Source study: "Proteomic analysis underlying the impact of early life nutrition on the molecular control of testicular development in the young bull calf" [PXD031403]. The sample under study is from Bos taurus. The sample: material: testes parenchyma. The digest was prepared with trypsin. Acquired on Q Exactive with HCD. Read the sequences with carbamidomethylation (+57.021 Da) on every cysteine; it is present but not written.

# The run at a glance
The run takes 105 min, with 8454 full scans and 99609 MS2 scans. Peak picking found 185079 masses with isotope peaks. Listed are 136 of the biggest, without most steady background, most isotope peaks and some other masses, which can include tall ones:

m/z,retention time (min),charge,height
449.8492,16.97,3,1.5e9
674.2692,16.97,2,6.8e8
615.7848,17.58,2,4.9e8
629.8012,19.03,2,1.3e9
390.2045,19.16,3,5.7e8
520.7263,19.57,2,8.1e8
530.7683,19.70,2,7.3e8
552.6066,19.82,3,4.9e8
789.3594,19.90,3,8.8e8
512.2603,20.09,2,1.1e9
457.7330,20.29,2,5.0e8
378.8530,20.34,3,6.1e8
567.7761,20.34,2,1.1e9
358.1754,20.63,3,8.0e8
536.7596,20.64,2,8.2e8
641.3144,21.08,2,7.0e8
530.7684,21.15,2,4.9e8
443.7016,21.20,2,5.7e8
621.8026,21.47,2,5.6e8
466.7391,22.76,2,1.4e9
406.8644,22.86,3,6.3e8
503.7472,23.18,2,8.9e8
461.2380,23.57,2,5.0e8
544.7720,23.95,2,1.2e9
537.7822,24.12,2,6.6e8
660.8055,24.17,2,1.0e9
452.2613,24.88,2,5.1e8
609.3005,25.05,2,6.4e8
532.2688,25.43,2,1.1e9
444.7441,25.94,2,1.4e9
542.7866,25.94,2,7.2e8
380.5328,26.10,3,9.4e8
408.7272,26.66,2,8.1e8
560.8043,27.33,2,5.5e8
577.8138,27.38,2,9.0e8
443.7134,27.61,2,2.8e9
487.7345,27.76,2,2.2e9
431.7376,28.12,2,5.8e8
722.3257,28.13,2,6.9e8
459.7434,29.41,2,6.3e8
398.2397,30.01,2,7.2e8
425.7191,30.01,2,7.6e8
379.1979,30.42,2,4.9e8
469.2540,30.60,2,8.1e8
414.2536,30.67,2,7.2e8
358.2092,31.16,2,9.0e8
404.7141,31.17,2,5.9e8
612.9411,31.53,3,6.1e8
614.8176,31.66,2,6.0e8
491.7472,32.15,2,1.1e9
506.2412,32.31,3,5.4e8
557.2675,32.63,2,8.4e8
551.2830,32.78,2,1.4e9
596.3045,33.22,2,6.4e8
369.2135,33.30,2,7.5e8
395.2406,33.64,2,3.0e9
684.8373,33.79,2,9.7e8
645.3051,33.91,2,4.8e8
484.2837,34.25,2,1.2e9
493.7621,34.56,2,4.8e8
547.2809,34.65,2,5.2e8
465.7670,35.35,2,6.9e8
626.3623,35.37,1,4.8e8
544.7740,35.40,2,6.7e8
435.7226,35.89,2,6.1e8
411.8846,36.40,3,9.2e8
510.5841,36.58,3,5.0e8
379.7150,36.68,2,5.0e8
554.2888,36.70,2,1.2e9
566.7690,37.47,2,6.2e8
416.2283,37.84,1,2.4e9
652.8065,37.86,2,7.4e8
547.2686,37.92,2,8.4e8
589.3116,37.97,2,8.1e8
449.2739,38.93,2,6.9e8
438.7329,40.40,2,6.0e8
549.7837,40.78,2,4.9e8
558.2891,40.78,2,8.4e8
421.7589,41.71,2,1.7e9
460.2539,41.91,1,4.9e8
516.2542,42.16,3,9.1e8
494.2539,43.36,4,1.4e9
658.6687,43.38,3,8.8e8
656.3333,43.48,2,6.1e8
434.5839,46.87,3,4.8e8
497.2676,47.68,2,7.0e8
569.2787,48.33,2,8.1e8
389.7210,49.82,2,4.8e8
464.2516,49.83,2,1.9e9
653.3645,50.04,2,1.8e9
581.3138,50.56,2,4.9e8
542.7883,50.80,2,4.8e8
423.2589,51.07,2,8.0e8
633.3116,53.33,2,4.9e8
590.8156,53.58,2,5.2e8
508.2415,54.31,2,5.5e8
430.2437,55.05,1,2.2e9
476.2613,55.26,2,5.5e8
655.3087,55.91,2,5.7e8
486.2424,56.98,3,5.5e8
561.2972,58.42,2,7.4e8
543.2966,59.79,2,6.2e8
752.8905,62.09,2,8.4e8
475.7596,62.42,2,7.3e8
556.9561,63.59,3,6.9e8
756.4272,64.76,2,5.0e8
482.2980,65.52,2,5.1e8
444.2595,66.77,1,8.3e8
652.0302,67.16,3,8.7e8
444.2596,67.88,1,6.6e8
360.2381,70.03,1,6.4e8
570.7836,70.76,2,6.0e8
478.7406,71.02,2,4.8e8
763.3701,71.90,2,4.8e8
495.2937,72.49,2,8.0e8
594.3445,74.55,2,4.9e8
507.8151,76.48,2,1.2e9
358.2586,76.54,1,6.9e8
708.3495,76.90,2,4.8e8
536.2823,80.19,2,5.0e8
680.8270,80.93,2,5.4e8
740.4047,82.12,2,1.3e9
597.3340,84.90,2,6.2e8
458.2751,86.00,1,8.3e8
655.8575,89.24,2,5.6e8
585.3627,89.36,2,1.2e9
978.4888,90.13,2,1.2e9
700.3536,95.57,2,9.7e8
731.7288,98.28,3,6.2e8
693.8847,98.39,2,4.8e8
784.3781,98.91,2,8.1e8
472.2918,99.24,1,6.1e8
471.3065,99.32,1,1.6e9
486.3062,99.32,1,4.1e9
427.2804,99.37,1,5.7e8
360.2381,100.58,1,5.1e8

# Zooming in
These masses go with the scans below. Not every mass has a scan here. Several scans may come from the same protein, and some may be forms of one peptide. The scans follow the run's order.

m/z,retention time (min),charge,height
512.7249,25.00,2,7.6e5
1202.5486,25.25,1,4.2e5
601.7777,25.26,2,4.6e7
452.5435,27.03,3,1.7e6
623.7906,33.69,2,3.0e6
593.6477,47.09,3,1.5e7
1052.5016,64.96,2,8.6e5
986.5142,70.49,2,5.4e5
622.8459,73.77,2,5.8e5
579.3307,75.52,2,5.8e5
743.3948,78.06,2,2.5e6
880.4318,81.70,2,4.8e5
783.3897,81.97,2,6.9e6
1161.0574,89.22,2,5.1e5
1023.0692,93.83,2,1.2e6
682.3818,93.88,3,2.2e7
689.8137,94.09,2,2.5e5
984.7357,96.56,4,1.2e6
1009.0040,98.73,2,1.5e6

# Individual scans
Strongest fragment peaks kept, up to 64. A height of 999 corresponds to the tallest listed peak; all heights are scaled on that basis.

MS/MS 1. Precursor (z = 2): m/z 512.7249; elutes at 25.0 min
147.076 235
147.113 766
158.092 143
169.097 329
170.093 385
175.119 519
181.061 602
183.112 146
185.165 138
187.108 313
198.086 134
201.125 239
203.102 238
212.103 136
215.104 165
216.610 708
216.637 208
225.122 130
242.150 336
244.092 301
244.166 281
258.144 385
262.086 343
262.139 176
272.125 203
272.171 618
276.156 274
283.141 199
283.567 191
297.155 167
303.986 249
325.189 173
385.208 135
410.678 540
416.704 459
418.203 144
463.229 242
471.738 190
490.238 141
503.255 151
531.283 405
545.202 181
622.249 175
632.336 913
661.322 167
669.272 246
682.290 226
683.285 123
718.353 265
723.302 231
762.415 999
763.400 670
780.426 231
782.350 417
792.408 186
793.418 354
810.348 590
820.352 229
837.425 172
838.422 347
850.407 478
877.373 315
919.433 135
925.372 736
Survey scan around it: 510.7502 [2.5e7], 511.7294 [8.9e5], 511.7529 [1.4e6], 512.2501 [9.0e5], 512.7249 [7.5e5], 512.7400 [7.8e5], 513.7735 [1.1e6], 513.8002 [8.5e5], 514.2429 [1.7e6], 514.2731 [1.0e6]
Putative peptide: FGPTCADEK - high, 90%
From: Agrin (AGRN, A0A3Q1LTY7)
Peak identities: 147.113 [y1]; 258.144 [y2-H2O]; 276.156 [y2]; 410.678 [y7 2+]; 622.249 [y5]; 723.302 [y6]; 820.352 [y7]; 877.373 [y8]

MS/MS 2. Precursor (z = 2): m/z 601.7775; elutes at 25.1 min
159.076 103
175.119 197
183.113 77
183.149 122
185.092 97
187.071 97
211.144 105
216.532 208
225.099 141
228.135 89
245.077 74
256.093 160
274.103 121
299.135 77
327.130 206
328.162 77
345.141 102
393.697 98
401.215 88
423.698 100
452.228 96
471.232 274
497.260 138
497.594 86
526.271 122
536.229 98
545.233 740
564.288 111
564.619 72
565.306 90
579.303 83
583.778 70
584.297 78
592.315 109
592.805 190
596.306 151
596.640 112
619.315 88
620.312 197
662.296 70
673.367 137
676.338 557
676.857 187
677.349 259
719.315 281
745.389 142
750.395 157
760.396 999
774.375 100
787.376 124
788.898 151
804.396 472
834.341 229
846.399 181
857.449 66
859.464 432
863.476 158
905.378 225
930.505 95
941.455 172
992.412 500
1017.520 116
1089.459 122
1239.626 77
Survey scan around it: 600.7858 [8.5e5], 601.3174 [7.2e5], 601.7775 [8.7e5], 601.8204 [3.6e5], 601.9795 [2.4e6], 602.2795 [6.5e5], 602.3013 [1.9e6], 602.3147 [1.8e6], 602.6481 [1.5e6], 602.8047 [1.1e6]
Putative peptide: LPSADGTCPER - very high, 99%
From: Agrin (AGRN, A0A3Q1LTY7)
Peak identities: 175.119 [y1]; 183.149 [a2]; 211.144 [b2]; 256.093 [int. SAD-H2O]; 274.103 [int. SAD]; 345.141 [int. ADGT]; 401.215 [y3]; 536.229 [y10-H2O 2+]; 545.233 [y10 2+]; 662.296 [y5]; 719.315 [y6]; 834.341 [y7]; 905.378 [y8]; 992.412 [y9]; 1089.459 [y10]

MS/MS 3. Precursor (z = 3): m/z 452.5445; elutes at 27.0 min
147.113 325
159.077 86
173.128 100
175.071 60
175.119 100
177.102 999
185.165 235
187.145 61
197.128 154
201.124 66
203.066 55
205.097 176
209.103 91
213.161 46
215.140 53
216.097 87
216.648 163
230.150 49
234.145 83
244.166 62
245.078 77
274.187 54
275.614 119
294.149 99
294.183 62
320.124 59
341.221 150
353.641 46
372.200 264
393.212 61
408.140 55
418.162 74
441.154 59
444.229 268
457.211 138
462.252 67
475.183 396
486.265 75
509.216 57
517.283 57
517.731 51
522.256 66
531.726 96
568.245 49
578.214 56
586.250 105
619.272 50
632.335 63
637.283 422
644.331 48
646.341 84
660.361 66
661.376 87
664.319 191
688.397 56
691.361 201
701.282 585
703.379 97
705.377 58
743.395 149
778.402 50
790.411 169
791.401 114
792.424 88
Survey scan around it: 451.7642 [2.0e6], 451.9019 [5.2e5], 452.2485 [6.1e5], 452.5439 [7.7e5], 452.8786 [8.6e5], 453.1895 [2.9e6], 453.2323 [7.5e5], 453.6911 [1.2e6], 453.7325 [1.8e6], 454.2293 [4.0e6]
Putative peptide: no reliable match

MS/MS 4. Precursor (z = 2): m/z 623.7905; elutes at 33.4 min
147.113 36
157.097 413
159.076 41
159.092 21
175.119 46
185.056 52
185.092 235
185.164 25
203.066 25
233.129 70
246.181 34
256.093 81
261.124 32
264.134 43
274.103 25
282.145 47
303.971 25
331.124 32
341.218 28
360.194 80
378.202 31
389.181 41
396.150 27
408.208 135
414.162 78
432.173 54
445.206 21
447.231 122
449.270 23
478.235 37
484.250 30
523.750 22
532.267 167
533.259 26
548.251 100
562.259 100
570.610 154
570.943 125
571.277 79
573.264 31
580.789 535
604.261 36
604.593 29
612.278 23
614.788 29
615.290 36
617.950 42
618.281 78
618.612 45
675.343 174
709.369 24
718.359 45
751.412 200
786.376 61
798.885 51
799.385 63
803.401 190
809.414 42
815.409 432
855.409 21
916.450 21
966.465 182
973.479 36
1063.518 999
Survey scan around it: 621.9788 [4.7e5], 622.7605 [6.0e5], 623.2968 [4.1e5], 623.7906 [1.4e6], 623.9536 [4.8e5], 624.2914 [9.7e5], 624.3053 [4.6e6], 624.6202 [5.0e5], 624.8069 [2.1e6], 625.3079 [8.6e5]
Putative peptide: DSAGTPGLPM[+15.9949]ER - very high, 99%
From: Agrin (AGRN, A0A3Q1LTY7)
Peak identities: 175.119 [y1]; 185.056 [b2-H2O]; 203.066 [b2]; 256.093 [b3-H2O]; 274.103 [b3]; 331.124 [b4]; 408.208 [y7 2+]; 414.162 [b5-H2O]; 432.173 [b5]; 478.235 [y9-H2O 2+]; 484.250 [y4-CH4SO]; 548.251 [y4]; 614.788 [prec-H2O 2+]; 615.290 [prec-H2O 2+ isotope]; 718.359 [y6]; 751.412 [y7-CH4SO]; 815.409 [y7]; 916.450 [y8]; 973.479 [y9]
Probably mixed in: SPPYQLDSQGR/2 at m/z 624.30, with 185.092 [b2]; 282.145 [b3]; 445.206 [b4]; 447.231 [y4]; 562.259 [y5]; 573.264 [b5]; 675.343 [y6]; 803.401 [y7]; 966.465 [y8]; 1063.518 [y9]

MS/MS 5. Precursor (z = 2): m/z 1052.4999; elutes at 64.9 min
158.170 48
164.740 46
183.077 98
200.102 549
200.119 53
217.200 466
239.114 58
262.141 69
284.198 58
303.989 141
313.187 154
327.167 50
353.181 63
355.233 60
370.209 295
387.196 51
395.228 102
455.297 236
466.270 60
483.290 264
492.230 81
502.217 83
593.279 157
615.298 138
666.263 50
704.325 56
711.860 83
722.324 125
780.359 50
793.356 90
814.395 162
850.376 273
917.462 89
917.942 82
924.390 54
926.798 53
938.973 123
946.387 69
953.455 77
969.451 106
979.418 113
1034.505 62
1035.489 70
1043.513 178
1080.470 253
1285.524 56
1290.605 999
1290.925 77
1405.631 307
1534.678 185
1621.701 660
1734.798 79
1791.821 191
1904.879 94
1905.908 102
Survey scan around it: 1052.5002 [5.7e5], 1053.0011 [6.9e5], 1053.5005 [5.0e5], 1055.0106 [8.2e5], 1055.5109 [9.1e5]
Putative peptide: AQLGISEDPLTEGAETSEEK - very high, 99%
From: Cytospin-A (SPECC1L, A0A3Q1MCL9)
Peak identities: 183.077 [b2-NH3]; 200.102 [b2]; 284.198 [int. LGI]; 313.187 [b3]; 353.181 [b4-NH3]; 370.209 [b4]; 455.297 [a5]; 466.270 [b5-NH3]; 483.290 [b5]; 492.230 [y4]; 593.279 [y5]; 722.324 [y6]; 793.356 [y7]; 814.395 [b8]; 850.376 [y8]; 979.418 [y9]; 1043.513 [prec-H2O 2+]; 1080.470 [y10]; 1290.605 [y12]; 1405.631 [y13]; 1534.678 [y14]; 1621.701 [y15]; 1734.798 [y16]; 1791.821 [y17]; 1904.879 [y18]

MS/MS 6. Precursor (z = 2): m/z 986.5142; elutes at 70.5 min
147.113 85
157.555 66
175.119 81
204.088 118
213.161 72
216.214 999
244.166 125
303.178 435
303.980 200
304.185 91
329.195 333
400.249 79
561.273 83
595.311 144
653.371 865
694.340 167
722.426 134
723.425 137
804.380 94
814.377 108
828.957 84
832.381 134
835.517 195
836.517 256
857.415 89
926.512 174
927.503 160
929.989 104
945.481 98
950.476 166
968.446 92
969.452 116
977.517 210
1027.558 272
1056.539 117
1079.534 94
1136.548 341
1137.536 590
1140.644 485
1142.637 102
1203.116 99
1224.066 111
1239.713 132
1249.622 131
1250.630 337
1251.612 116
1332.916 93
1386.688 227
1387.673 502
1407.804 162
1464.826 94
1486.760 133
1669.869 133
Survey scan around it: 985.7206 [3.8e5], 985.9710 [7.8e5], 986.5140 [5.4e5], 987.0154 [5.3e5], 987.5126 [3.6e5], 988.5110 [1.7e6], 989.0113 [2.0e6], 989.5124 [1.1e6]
Putative peptide: FDTGSGPAVLTSSVPVQPGR - high, 90%
From: Agrin (AGRN, A0A3Q1LTY7)
Peak identities: 175.119 [y1]; 329.195 [y3]; 653.371 [y6]; 814.377 [b9-H2O]; 832.381 [b9]; 926.512 [y9]; 945.481 [b10]; 977.517 [prec-H2O 2+]; 1027.558 [y10]; 1140.644 [y11]; 1239.713 [y12]; 1407.804 [y14]; 1464.826 [y15]

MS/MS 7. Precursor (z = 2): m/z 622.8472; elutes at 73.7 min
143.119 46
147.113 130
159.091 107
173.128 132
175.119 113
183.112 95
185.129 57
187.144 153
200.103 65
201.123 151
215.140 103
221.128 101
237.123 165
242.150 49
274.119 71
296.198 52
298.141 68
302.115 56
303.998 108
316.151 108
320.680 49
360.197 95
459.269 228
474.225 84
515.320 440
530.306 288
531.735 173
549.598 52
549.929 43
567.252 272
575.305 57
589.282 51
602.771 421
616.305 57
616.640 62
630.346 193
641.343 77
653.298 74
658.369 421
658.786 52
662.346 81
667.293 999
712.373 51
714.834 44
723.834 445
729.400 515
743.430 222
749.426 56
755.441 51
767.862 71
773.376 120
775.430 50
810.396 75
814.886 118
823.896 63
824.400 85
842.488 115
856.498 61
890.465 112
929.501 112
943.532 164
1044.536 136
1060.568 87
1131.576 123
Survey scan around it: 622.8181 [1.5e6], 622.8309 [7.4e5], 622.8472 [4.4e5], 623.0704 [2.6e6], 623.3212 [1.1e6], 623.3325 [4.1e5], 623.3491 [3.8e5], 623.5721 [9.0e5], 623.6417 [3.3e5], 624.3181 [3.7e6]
Putative peptide: LAGLDITDASLR - high, 90%
From: [histone H3]-dimethyl-L-lysine(36) demethylase (KDM2B, A0A3Q1MBZ8)
Peak identities: 175.119 [y1]; 185.129 [b2]; 242.150 [b3]; 662.346 [y6]; 775.430 [y7]; 890.465 [y8]; 1060.568 [y10]
Probably mixed in: SPRPHNEEDAAELVTIAQAVNAR/4 at m/z 622.82, with 360.197 [y3]; 459.269 [y4]; 530.306 [y5]; 575.305 [b5]; 658.369 [y6]; 729.400 [y7]; 842.488 [y8]; 943.532 [y9]

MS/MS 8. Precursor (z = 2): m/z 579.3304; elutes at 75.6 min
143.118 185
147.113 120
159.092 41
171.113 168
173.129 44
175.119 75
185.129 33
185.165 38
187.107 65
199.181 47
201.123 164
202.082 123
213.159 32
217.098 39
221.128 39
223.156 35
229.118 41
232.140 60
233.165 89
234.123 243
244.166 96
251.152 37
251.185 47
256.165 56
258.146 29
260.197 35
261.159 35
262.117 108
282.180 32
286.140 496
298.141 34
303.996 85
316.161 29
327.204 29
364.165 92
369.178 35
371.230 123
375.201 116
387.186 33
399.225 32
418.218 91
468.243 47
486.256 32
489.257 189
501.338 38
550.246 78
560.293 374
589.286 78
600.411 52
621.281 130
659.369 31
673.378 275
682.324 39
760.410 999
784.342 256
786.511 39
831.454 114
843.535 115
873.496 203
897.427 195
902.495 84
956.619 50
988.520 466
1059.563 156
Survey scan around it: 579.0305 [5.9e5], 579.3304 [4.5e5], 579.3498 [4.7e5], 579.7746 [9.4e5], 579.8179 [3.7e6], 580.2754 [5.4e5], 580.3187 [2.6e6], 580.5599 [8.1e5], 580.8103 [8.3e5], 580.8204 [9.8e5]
Putative peptide: AALAATLEELR - very high, 98%
From: Cytospin-A (SPECC1L, A0A3Q1MCL9)
Peak identities: 175.119 [y1]; 256.165 [b3]; 327.204 [b4]; 659.369 [y5]; 760.410 [y6]; 831.454 [y7]; 902.495 [y8]
Probably mixed in: VADISLAAWGR/2 at m/z 579.82, with 171.113 [b2]; 232.140 [y2]; 286.140 [b3]; 399.225 [b4]; 418.218 [y3]; 486.256 [b5]; 489.257 [y4]; 560.293 [y5]; 673.378 [y6]; 873.496 [y8]; 988.520 [y9]; 1059.563 [y10]

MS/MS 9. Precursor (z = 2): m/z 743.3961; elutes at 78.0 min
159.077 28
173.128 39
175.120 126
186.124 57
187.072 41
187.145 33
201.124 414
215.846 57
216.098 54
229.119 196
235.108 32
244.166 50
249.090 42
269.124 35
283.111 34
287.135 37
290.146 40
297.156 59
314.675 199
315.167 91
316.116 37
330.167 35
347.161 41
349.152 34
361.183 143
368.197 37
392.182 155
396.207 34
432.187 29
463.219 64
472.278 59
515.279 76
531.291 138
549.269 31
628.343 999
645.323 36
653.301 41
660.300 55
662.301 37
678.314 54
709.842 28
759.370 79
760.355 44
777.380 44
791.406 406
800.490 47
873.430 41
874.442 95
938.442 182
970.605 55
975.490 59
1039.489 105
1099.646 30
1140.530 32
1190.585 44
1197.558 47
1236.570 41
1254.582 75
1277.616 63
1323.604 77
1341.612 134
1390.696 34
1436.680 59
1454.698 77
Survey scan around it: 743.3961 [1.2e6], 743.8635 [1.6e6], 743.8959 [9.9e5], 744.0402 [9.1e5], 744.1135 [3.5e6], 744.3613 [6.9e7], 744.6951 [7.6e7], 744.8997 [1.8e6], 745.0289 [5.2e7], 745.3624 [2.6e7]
Putative peptide: DAEAEGLSAATLLPK - moderate, 70%
From: Prenylated Rab acceptor protein 1 (RABAC1, Q1RMH4), if the peptide is right
Peak identities: 159.077 [a2]; 187.072 [b2]; 244.166 [y2]; 316.116 [b3]; 800.490 [y8]; 970.605 [y10]; 1099.646 [y11]
Probably mixed in: DLYANTVLSGGTTM[+15.9949]YPGIADR/3 at m/z 744.36, with 175.120 [y1]; 229.119 [b2]; 290.146 [y2]; 361.183 [y3]; 392.182 [b3]; 463.219 [b4]; 531.291 [y5]; 628.343 [y6]; 678.314 [b6]; 777.380 [b7]; 791.406 [y7]; 938.442 [y8]; 1039.489 [y9]; 1197.558 [y11]; 1254.582 [y12]; 1341.612 [y13]; 1454.698 [y14]

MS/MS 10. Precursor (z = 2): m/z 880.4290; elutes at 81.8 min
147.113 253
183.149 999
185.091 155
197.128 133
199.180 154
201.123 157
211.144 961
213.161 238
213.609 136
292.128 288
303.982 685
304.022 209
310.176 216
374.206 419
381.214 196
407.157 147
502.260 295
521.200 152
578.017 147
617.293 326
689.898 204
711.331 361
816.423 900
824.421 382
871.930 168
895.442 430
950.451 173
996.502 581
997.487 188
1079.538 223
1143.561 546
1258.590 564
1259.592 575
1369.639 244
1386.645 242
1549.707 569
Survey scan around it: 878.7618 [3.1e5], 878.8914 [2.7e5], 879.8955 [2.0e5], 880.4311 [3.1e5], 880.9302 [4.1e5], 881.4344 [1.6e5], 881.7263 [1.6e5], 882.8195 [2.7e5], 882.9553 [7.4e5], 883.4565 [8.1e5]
Putative peptide: PLYQDFTALSNEAYK - very high, 99%
From: Angiotensin-converting enzyme (ACE, P12820)
Peak identities: 147.113 [y1]; 183.149 [a2]; 201.123 [int. LS]; 211.144 [b2]; 292.128 [int. YQ]; 310.176 [y2]; 374.206 [b3]; 381.214 [y3]; 407.157 [int. YQD]; 502.260 [b4]; 617.293 [b5]; 711.331 [y6]; 824.421 [y7]; 871.930 [prec-NH3 2+]; 895.442 [y8]; 996.502 [y9]; 1143.561 [y10]; 1258.590 [y11]; 1259.592 [y11 isotope]; 1369.639 [y12-NH3]; 1386.645 [y12]; 1549.707 [y13]

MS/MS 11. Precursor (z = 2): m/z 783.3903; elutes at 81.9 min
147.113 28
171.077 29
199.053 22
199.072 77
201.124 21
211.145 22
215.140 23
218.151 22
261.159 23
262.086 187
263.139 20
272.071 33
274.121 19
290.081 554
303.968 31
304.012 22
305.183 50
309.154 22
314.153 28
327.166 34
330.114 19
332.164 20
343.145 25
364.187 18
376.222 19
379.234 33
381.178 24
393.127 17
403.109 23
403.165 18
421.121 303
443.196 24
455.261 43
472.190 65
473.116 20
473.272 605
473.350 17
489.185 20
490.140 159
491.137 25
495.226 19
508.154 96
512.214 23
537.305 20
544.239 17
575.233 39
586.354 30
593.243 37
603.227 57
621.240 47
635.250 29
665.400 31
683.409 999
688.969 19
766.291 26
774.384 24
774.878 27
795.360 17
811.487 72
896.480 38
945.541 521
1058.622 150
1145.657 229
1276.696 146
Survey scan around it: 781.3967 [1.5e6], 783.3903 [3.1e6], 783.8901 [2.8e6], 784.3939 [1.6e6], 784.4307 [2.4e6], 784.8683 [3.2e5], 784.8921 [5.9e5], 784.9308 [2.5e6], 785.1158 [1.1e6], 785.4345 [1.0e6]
Putative peptide: CEMSLYVPLPASAK - very high, 99%
From: TAP binding protein (TAPBP, A0AAA9SIH1)
Peak identities: 147.113 [y1]; 201.124 [y2-NH3]; 211.145 [int. PL]; 218.151 [y2]; 262.086 [a2]; 263.139 [int. YV]; 272.071 [b2-H2O]; 290.081 [b2]; 305.183 [y3]; 314.153 [int. MSL-H2O]; 327.166 [int. PASA]; 332.164 [int. MSL]; 364.187 [int. SLY]; 376.222 [y4]; 379.234 [int. PLPA]; 393.127 [a3]; 403.109 [b3-H2O]; 421.121 [b3]; 455.261 [y5-H2O]; 473.272 [y5]; 490.140 [b4-H2O]; 495.226 [int. MSLY]; 508.154 [b4]; 537.305 [int. PLPASA]; 586.354 [y6]; 593.243 [a5]; 603.227 [b5-H2O]; 621.240 [b5]; 665.400 [y7-H2O]; 683.409 [y7]; 766.291 [b6-H2O]; 774.384 [prec-H2O 2+]; 774.878 [prec-NH3 2+]; 945.541 [y9]; 1058.622 [y10]; 1145.657 [y11]; 1276.696 [y12]

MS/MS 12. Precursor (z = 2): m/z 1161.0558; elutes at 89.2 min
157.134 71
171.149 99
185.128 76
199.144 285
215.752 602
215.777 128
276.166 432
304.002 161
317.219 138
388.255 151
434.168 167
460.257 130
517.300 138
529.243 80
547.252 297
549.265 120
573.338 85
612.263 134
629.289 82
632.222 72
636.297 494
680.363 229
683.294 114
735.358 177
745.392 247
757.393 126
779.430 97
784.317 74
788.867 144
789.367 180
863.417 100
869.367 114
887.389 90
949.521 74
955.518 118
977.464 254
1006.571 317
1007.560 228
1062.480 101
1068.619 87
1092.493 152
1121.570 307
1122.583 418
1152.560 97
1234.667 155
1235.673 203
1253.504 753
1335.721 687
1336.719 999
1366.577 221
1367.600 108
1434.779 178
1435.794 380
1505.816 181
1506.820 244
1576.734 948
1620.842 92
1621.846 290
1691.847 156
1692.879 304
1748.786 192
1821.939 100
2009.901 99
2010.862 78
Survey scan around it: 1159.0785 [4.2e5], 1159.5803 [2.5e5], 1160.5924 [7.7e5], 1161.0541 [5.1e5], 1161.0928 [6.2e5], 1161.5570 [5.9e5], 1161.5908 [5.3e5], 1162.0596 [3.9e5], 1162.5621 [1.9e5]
Putative peptide: VVIGGFGDPLICDN[+0.9840]QVSTGDTR - very low, 35%
From: Agrin (AGRN, A0A3Q1LTY7), if the peptide is right
Peak identities: 171.149 [a2]; 199.144 [b2]; 276.166 [y2]; 549.265 [y5]; 573.338 [b6]; 636.297 [y6]; 735.358 [y7]; 745.392 [b8]; 788.867 [y14 2+]; 789.367 [y14 2+ isotope]; 863.417 [y8]; 955.518 [b10]; 1068.619 [b11]; 1152.560 [prec-NH3 2+]; 1253.504 [y11]; 1366.577 [y12]; 1576.734 [y14]; 1748.786 [y16]; 2009.901 [y19]

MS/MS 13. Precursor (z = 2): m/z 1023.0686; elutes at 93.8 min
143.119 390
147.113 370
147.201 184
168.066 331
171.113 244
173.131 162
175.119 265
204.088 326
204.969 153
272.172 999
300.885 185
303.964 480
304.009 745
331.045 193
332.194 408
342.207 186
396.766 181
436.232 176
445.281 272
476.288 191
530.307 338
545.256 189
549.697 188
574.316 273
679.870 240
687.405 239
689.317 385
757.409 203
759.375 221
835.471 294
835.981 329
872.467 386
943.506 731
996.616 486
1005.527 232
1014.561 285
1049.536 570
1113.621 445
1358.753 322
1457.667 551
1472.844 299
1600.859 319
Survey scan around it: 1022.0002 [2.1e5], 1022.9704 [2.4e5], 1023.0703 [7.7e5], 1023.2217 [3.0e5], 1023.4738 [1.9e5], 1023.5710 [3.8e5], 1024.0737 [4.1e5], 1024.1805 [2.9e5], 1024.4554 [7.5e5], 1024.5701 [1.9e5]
Putative peptide: IFDTSLTRDPLVIELGQK - high, 90%
From: Peptidyl-prolyl cis-trans isomerase FKBP11 (FKBP11, Q2YDL5)
Peak identities: 147.113 [y1]; 332.194 [y3]; 445.281 [y4]; 574.316 [y5]; 679.870 [b12 2+]; 687.405 [y6]; 835.471 [y15 2+]; 996.616 [y9]; 1014.561 [prec-NH3 2+]; 1049.536 [b9]; 1358.753 [b12]; 1600.859 [b14]

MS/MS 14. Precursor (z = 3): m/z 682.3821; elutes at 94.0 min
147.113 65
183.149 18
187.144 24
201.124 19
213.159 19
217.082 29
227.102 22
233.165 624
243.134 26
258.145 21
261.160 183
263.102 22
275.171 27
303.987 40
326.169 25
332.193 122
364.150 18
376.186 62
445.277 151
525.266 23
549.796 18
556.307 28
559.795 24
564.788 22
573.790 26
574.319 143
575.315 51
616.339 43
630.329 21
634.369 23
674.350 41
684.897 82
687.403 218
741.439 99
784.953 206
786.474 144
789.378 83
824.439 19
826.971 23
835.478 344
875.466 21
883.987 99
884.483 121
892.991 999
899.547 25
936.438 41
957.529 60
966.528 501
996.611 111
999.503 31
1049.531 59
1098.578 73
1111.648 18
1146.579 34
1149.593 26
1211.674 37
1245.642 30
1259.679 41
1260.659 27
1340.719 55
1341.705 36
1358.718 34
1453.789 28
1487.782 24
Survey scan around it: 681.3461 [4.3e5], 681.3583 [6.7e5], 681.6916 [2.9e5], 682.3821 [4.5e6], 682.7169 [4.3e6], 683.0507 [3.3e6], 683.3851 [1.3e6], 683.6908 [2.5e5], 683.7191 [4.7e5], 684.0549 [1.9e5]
The same neutral mass as scan 13, in a different charge state and at about the same time. The peaks in common include scan 13's b9, y1, y3, y4, y5, y6, y9 and y15 2+.
Putative peptide: IFDTSLTRDPLVIELGQK - very high, 99%
From: Peptidyl-prolyl cis-trans isomerase FKBP11 (FKBP11, Q2YDL5)
Peak identities: 147.113 [y1]; 201.124 [int. SL]; 213.159 [int. LV]; 217.082 [int. DT]; 233.165 [a2]; 243.134 [int. IE]; 258.145 [y2-NH3]; 261.160 [b2]; 263.102 [int. FD]; 275.171 [y2]; 326.169 [int. DPL]; 332.193 [y3]; 364.150 [int. FDT]; 376.186 [b3]; 445.277 [y4]; 525.266 [b9 2+]; 556.307 [y5-H2O]; 564.788 [b10-H2O 2+]; 573.790 [b10 2+]; 574.319 [y5]; 630.329 [b11 2+]; 634.369 [y11 2+]; 684.897 [y12 2+]; 687.403 [y6]; 741.439 [y13 2+]; 784.953 [y14 2+]; 786.474 [y7]; 826.971 [y15-NH3 2+]; 835.478 [y15 2+]; 883.987 [y16-H2O 2+]; 884.483 [y16-NH3 2+]; 892.991 [y16 2+]; 899.547 [y8]; 957.529 [y17-H2O 2+]; 966.528 [y17 2+]; 996.611 [y9]; 1049.531 [b9]; 1111.648 [y10]; 1146.579 [b10]; 1340.719 [b12-H2O]; 1341.705 [b12-NH3]; 1358.718 [b12]; 1453.789 [b13-H2O]

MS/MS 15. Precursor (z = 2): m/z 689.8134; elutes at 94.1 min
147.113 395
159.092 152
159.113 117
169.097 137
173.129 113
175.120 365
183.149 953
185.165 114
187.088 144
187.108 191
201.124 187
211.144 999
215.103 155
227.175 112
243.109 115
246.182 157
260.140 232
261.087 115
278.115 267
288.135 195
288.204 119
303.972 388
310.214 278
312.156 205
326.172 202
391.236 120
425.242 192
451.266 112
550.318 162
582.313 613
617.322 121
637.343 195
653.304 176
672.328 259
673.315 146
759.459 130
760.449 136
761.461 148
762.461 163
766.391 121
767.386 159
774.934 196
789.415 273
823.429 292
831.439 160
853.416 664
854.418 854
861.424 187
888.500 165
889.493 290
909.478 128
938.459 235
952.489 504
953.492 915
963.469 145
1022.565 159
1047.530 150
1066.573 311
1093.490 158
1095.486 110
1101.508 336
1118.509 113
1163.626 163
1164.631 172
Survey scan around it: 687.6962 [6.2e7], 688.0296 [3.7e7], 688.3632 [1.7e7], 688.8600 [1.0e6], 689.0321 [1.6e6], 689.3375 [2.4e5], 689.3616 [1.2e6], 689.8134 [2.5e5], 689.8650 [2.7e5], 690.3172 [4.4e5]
Putative peptide: YNYDWWYLR - high, 90%
From: Angiotensin-converting enzyme (ACE, P12820)
Peak identities: 159.092 [imm(W)]; 175.120 [y1]; 261.087 [b2-NH3]; 278.115 [b2]; 288.204 [y2]; 451.266 [y3]; 637.343 [y4]; 823.429 [y5]; 938.459 [y6]; 1101.508 [y7]

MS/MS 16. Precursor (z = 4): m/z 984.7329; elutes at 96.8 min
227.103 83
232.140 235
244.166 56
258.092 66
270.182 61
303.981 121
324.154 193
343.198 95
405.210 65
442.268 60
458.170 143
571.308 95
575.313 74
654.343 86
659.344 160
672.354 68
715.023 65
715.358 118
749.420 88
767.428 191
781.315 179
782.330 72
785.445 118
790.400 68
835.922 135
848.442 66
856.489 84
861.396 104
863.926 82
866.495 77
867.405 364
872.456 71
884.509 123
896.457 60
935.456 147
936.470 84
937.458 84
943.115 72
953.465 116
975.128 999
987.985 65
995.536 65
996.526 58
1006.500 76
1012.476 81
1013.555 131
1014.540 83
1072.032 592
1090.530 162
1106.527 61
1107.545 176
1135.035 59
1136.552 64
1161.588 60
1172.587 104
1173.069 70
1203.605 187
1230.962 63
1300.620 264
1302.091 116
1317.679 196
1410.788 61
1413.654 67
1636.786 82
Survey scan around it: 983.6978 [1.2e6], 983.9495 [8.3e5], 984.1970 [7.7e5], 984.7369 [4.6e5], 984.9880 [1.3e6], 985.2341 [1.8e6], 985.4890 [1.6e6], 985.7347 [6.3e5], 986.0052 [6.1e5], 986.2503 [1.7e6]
Putative peptide: TLQVETLVEPPEPCAEPATFGDTLHIHYSGSLVDGR - very high, 99%
From: Peptidyl-prolyl cis-trans isomerase FKBP11 (FKBP11, Q2YDL5)
Peak identities: 227.103 [int. EP]; 232.140 [y2]; 258.092 [int. PC]; 324.154 [int. EPP]; 343.198 [b3]; 442.268 [b4]; 458.170 [int. EPCA]; 571.308 [b5]; 654.343 [b6-H2O]; 672.354 [b6]; 715.023 [y20 3+]; 715.358 [y20 3+ isotope]; 767.428 [b7-H2O]; 785.445 [b7]; 790.400 [y8]; 863.926 [y16 2+]; 866.495 [b8-H2O]; 867.405 [y24 3+]; 884.509 [b8]; 935.456 [y9-H2O]; 937.458 [y17 2+]; 953.465 [y9]; 975.128 [y27 3+]; 987.985 [y18 2+]; 995.536 [b9-H2O]; 996.526 [b9-NH3]; 1013.555 [b9]; 1072.032 [y20 2+]; 1090.530 [y10]; 1136.552 [y21 2+]; 1203.605 [y11]; 1300.620 [y24 2+]; 1413.654 [y26 2+]; 1636.786 [b30-H2O 2+]

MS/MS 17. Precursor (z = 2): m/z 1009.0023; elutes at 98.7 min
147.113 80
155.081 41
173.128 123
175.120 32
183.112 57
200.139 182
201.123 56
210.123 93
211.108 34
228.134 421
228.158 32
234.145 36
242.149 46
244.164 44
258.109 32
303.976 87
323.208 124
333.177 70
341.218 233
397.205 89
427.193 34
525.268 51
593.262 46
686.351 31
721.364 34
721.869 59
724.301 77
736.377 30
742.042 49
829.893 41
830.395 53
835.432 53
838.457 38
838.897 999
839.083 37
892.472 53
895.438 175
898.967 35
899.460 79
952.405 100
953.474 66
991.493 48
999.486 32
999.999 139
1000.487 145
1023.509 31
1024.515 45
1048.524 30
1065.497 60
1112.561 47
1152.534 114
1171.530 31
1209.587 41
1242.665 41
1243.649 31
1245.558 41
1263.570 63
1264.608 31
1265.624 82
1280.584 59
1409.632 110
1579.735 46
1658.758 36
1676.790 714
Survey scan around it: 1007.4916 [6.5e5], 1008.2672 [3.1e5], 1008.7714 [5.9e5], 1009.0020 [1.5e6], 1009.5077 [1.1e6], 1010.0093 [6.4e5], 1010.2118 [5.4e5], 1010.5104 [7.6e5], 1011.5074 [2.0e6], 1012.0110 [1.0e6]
Putative peptide: unknown

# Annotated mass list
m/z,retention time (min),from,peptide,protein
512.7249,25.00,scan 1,FGPTCADEK,AGRN
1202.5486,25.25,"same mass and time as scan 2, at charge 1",LPSADGTCPER,AGRN
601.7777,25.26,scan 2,LPSADGTCPER,AGRN
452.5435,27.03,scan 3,unknown,-
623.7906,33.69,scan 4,DSAGTPGLPM[+15.9949]ER,AGRN
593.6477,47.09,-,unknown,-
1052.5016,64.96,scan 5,AQLGISEDPLTEGAETSEEK,SPECC1L
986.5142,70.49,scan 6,FDTGSGPAVLTSSVPVQPGR,AGRN
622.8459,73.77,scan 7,LAGLDITDASLR,KDM2B
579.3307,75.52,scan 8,AALAATLEELR,SPECC1L
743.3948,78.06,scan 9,DAEAEGLSAATLLPK (uncertain),"RABAC1, if the peptide is right"
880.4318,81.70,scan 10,PLYQDFTALSNEAYK,ACE
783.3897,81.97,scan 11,CEMSLYVPLPASAK,TAPBP
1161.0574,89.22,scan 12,VVIGGFGDPLICDN[+0.9840]QVSTGDTR (only a guess),"AGRN, if the peptide is right"
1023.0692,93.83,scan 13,IFDTSLTRDPLVIELGQK,FKBP11
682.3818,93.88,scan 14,IFDTSLTRDPLVIELGQK,FKBP11
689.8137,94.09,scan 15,YNYDWWYLR,ACE
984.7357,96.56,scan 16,TLQVETLVEPPEPCAEPATFGDTLHIHYSGSLVDGR,FKBP11
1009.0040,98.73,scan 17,unknown,-

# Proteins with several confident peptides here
- Scans 1, 2, 4 and 6: 4 peptides of Agrin (AGRN, A0A3Q1LTY7). These scans cover residues 26-36, 1116-1127, 1457-1476 and 1604-1612 of its 2068 residues. Scan 12 may belong here too.
- Scans 5 and 8: 2 peptides of Cytospin-A (SPECC1L, A0A3Q1MCL9). These scans cover residues 231-250 and 578-588 of its 1139 residues.
- Scans 10 and 15: 2 peptides of Angiotensin-converting enzyme (ACE, P12820). These scans cover residues 202-216 and 488-496 of its 1306 residues.
- Scans 13, 14 and 16: 2 peptides of Peptidyl-prolyl cis-trans isomerase FKBP11 (FKBP11, Q2YDL5). These scans cover residues 39-92 of its 203 residues.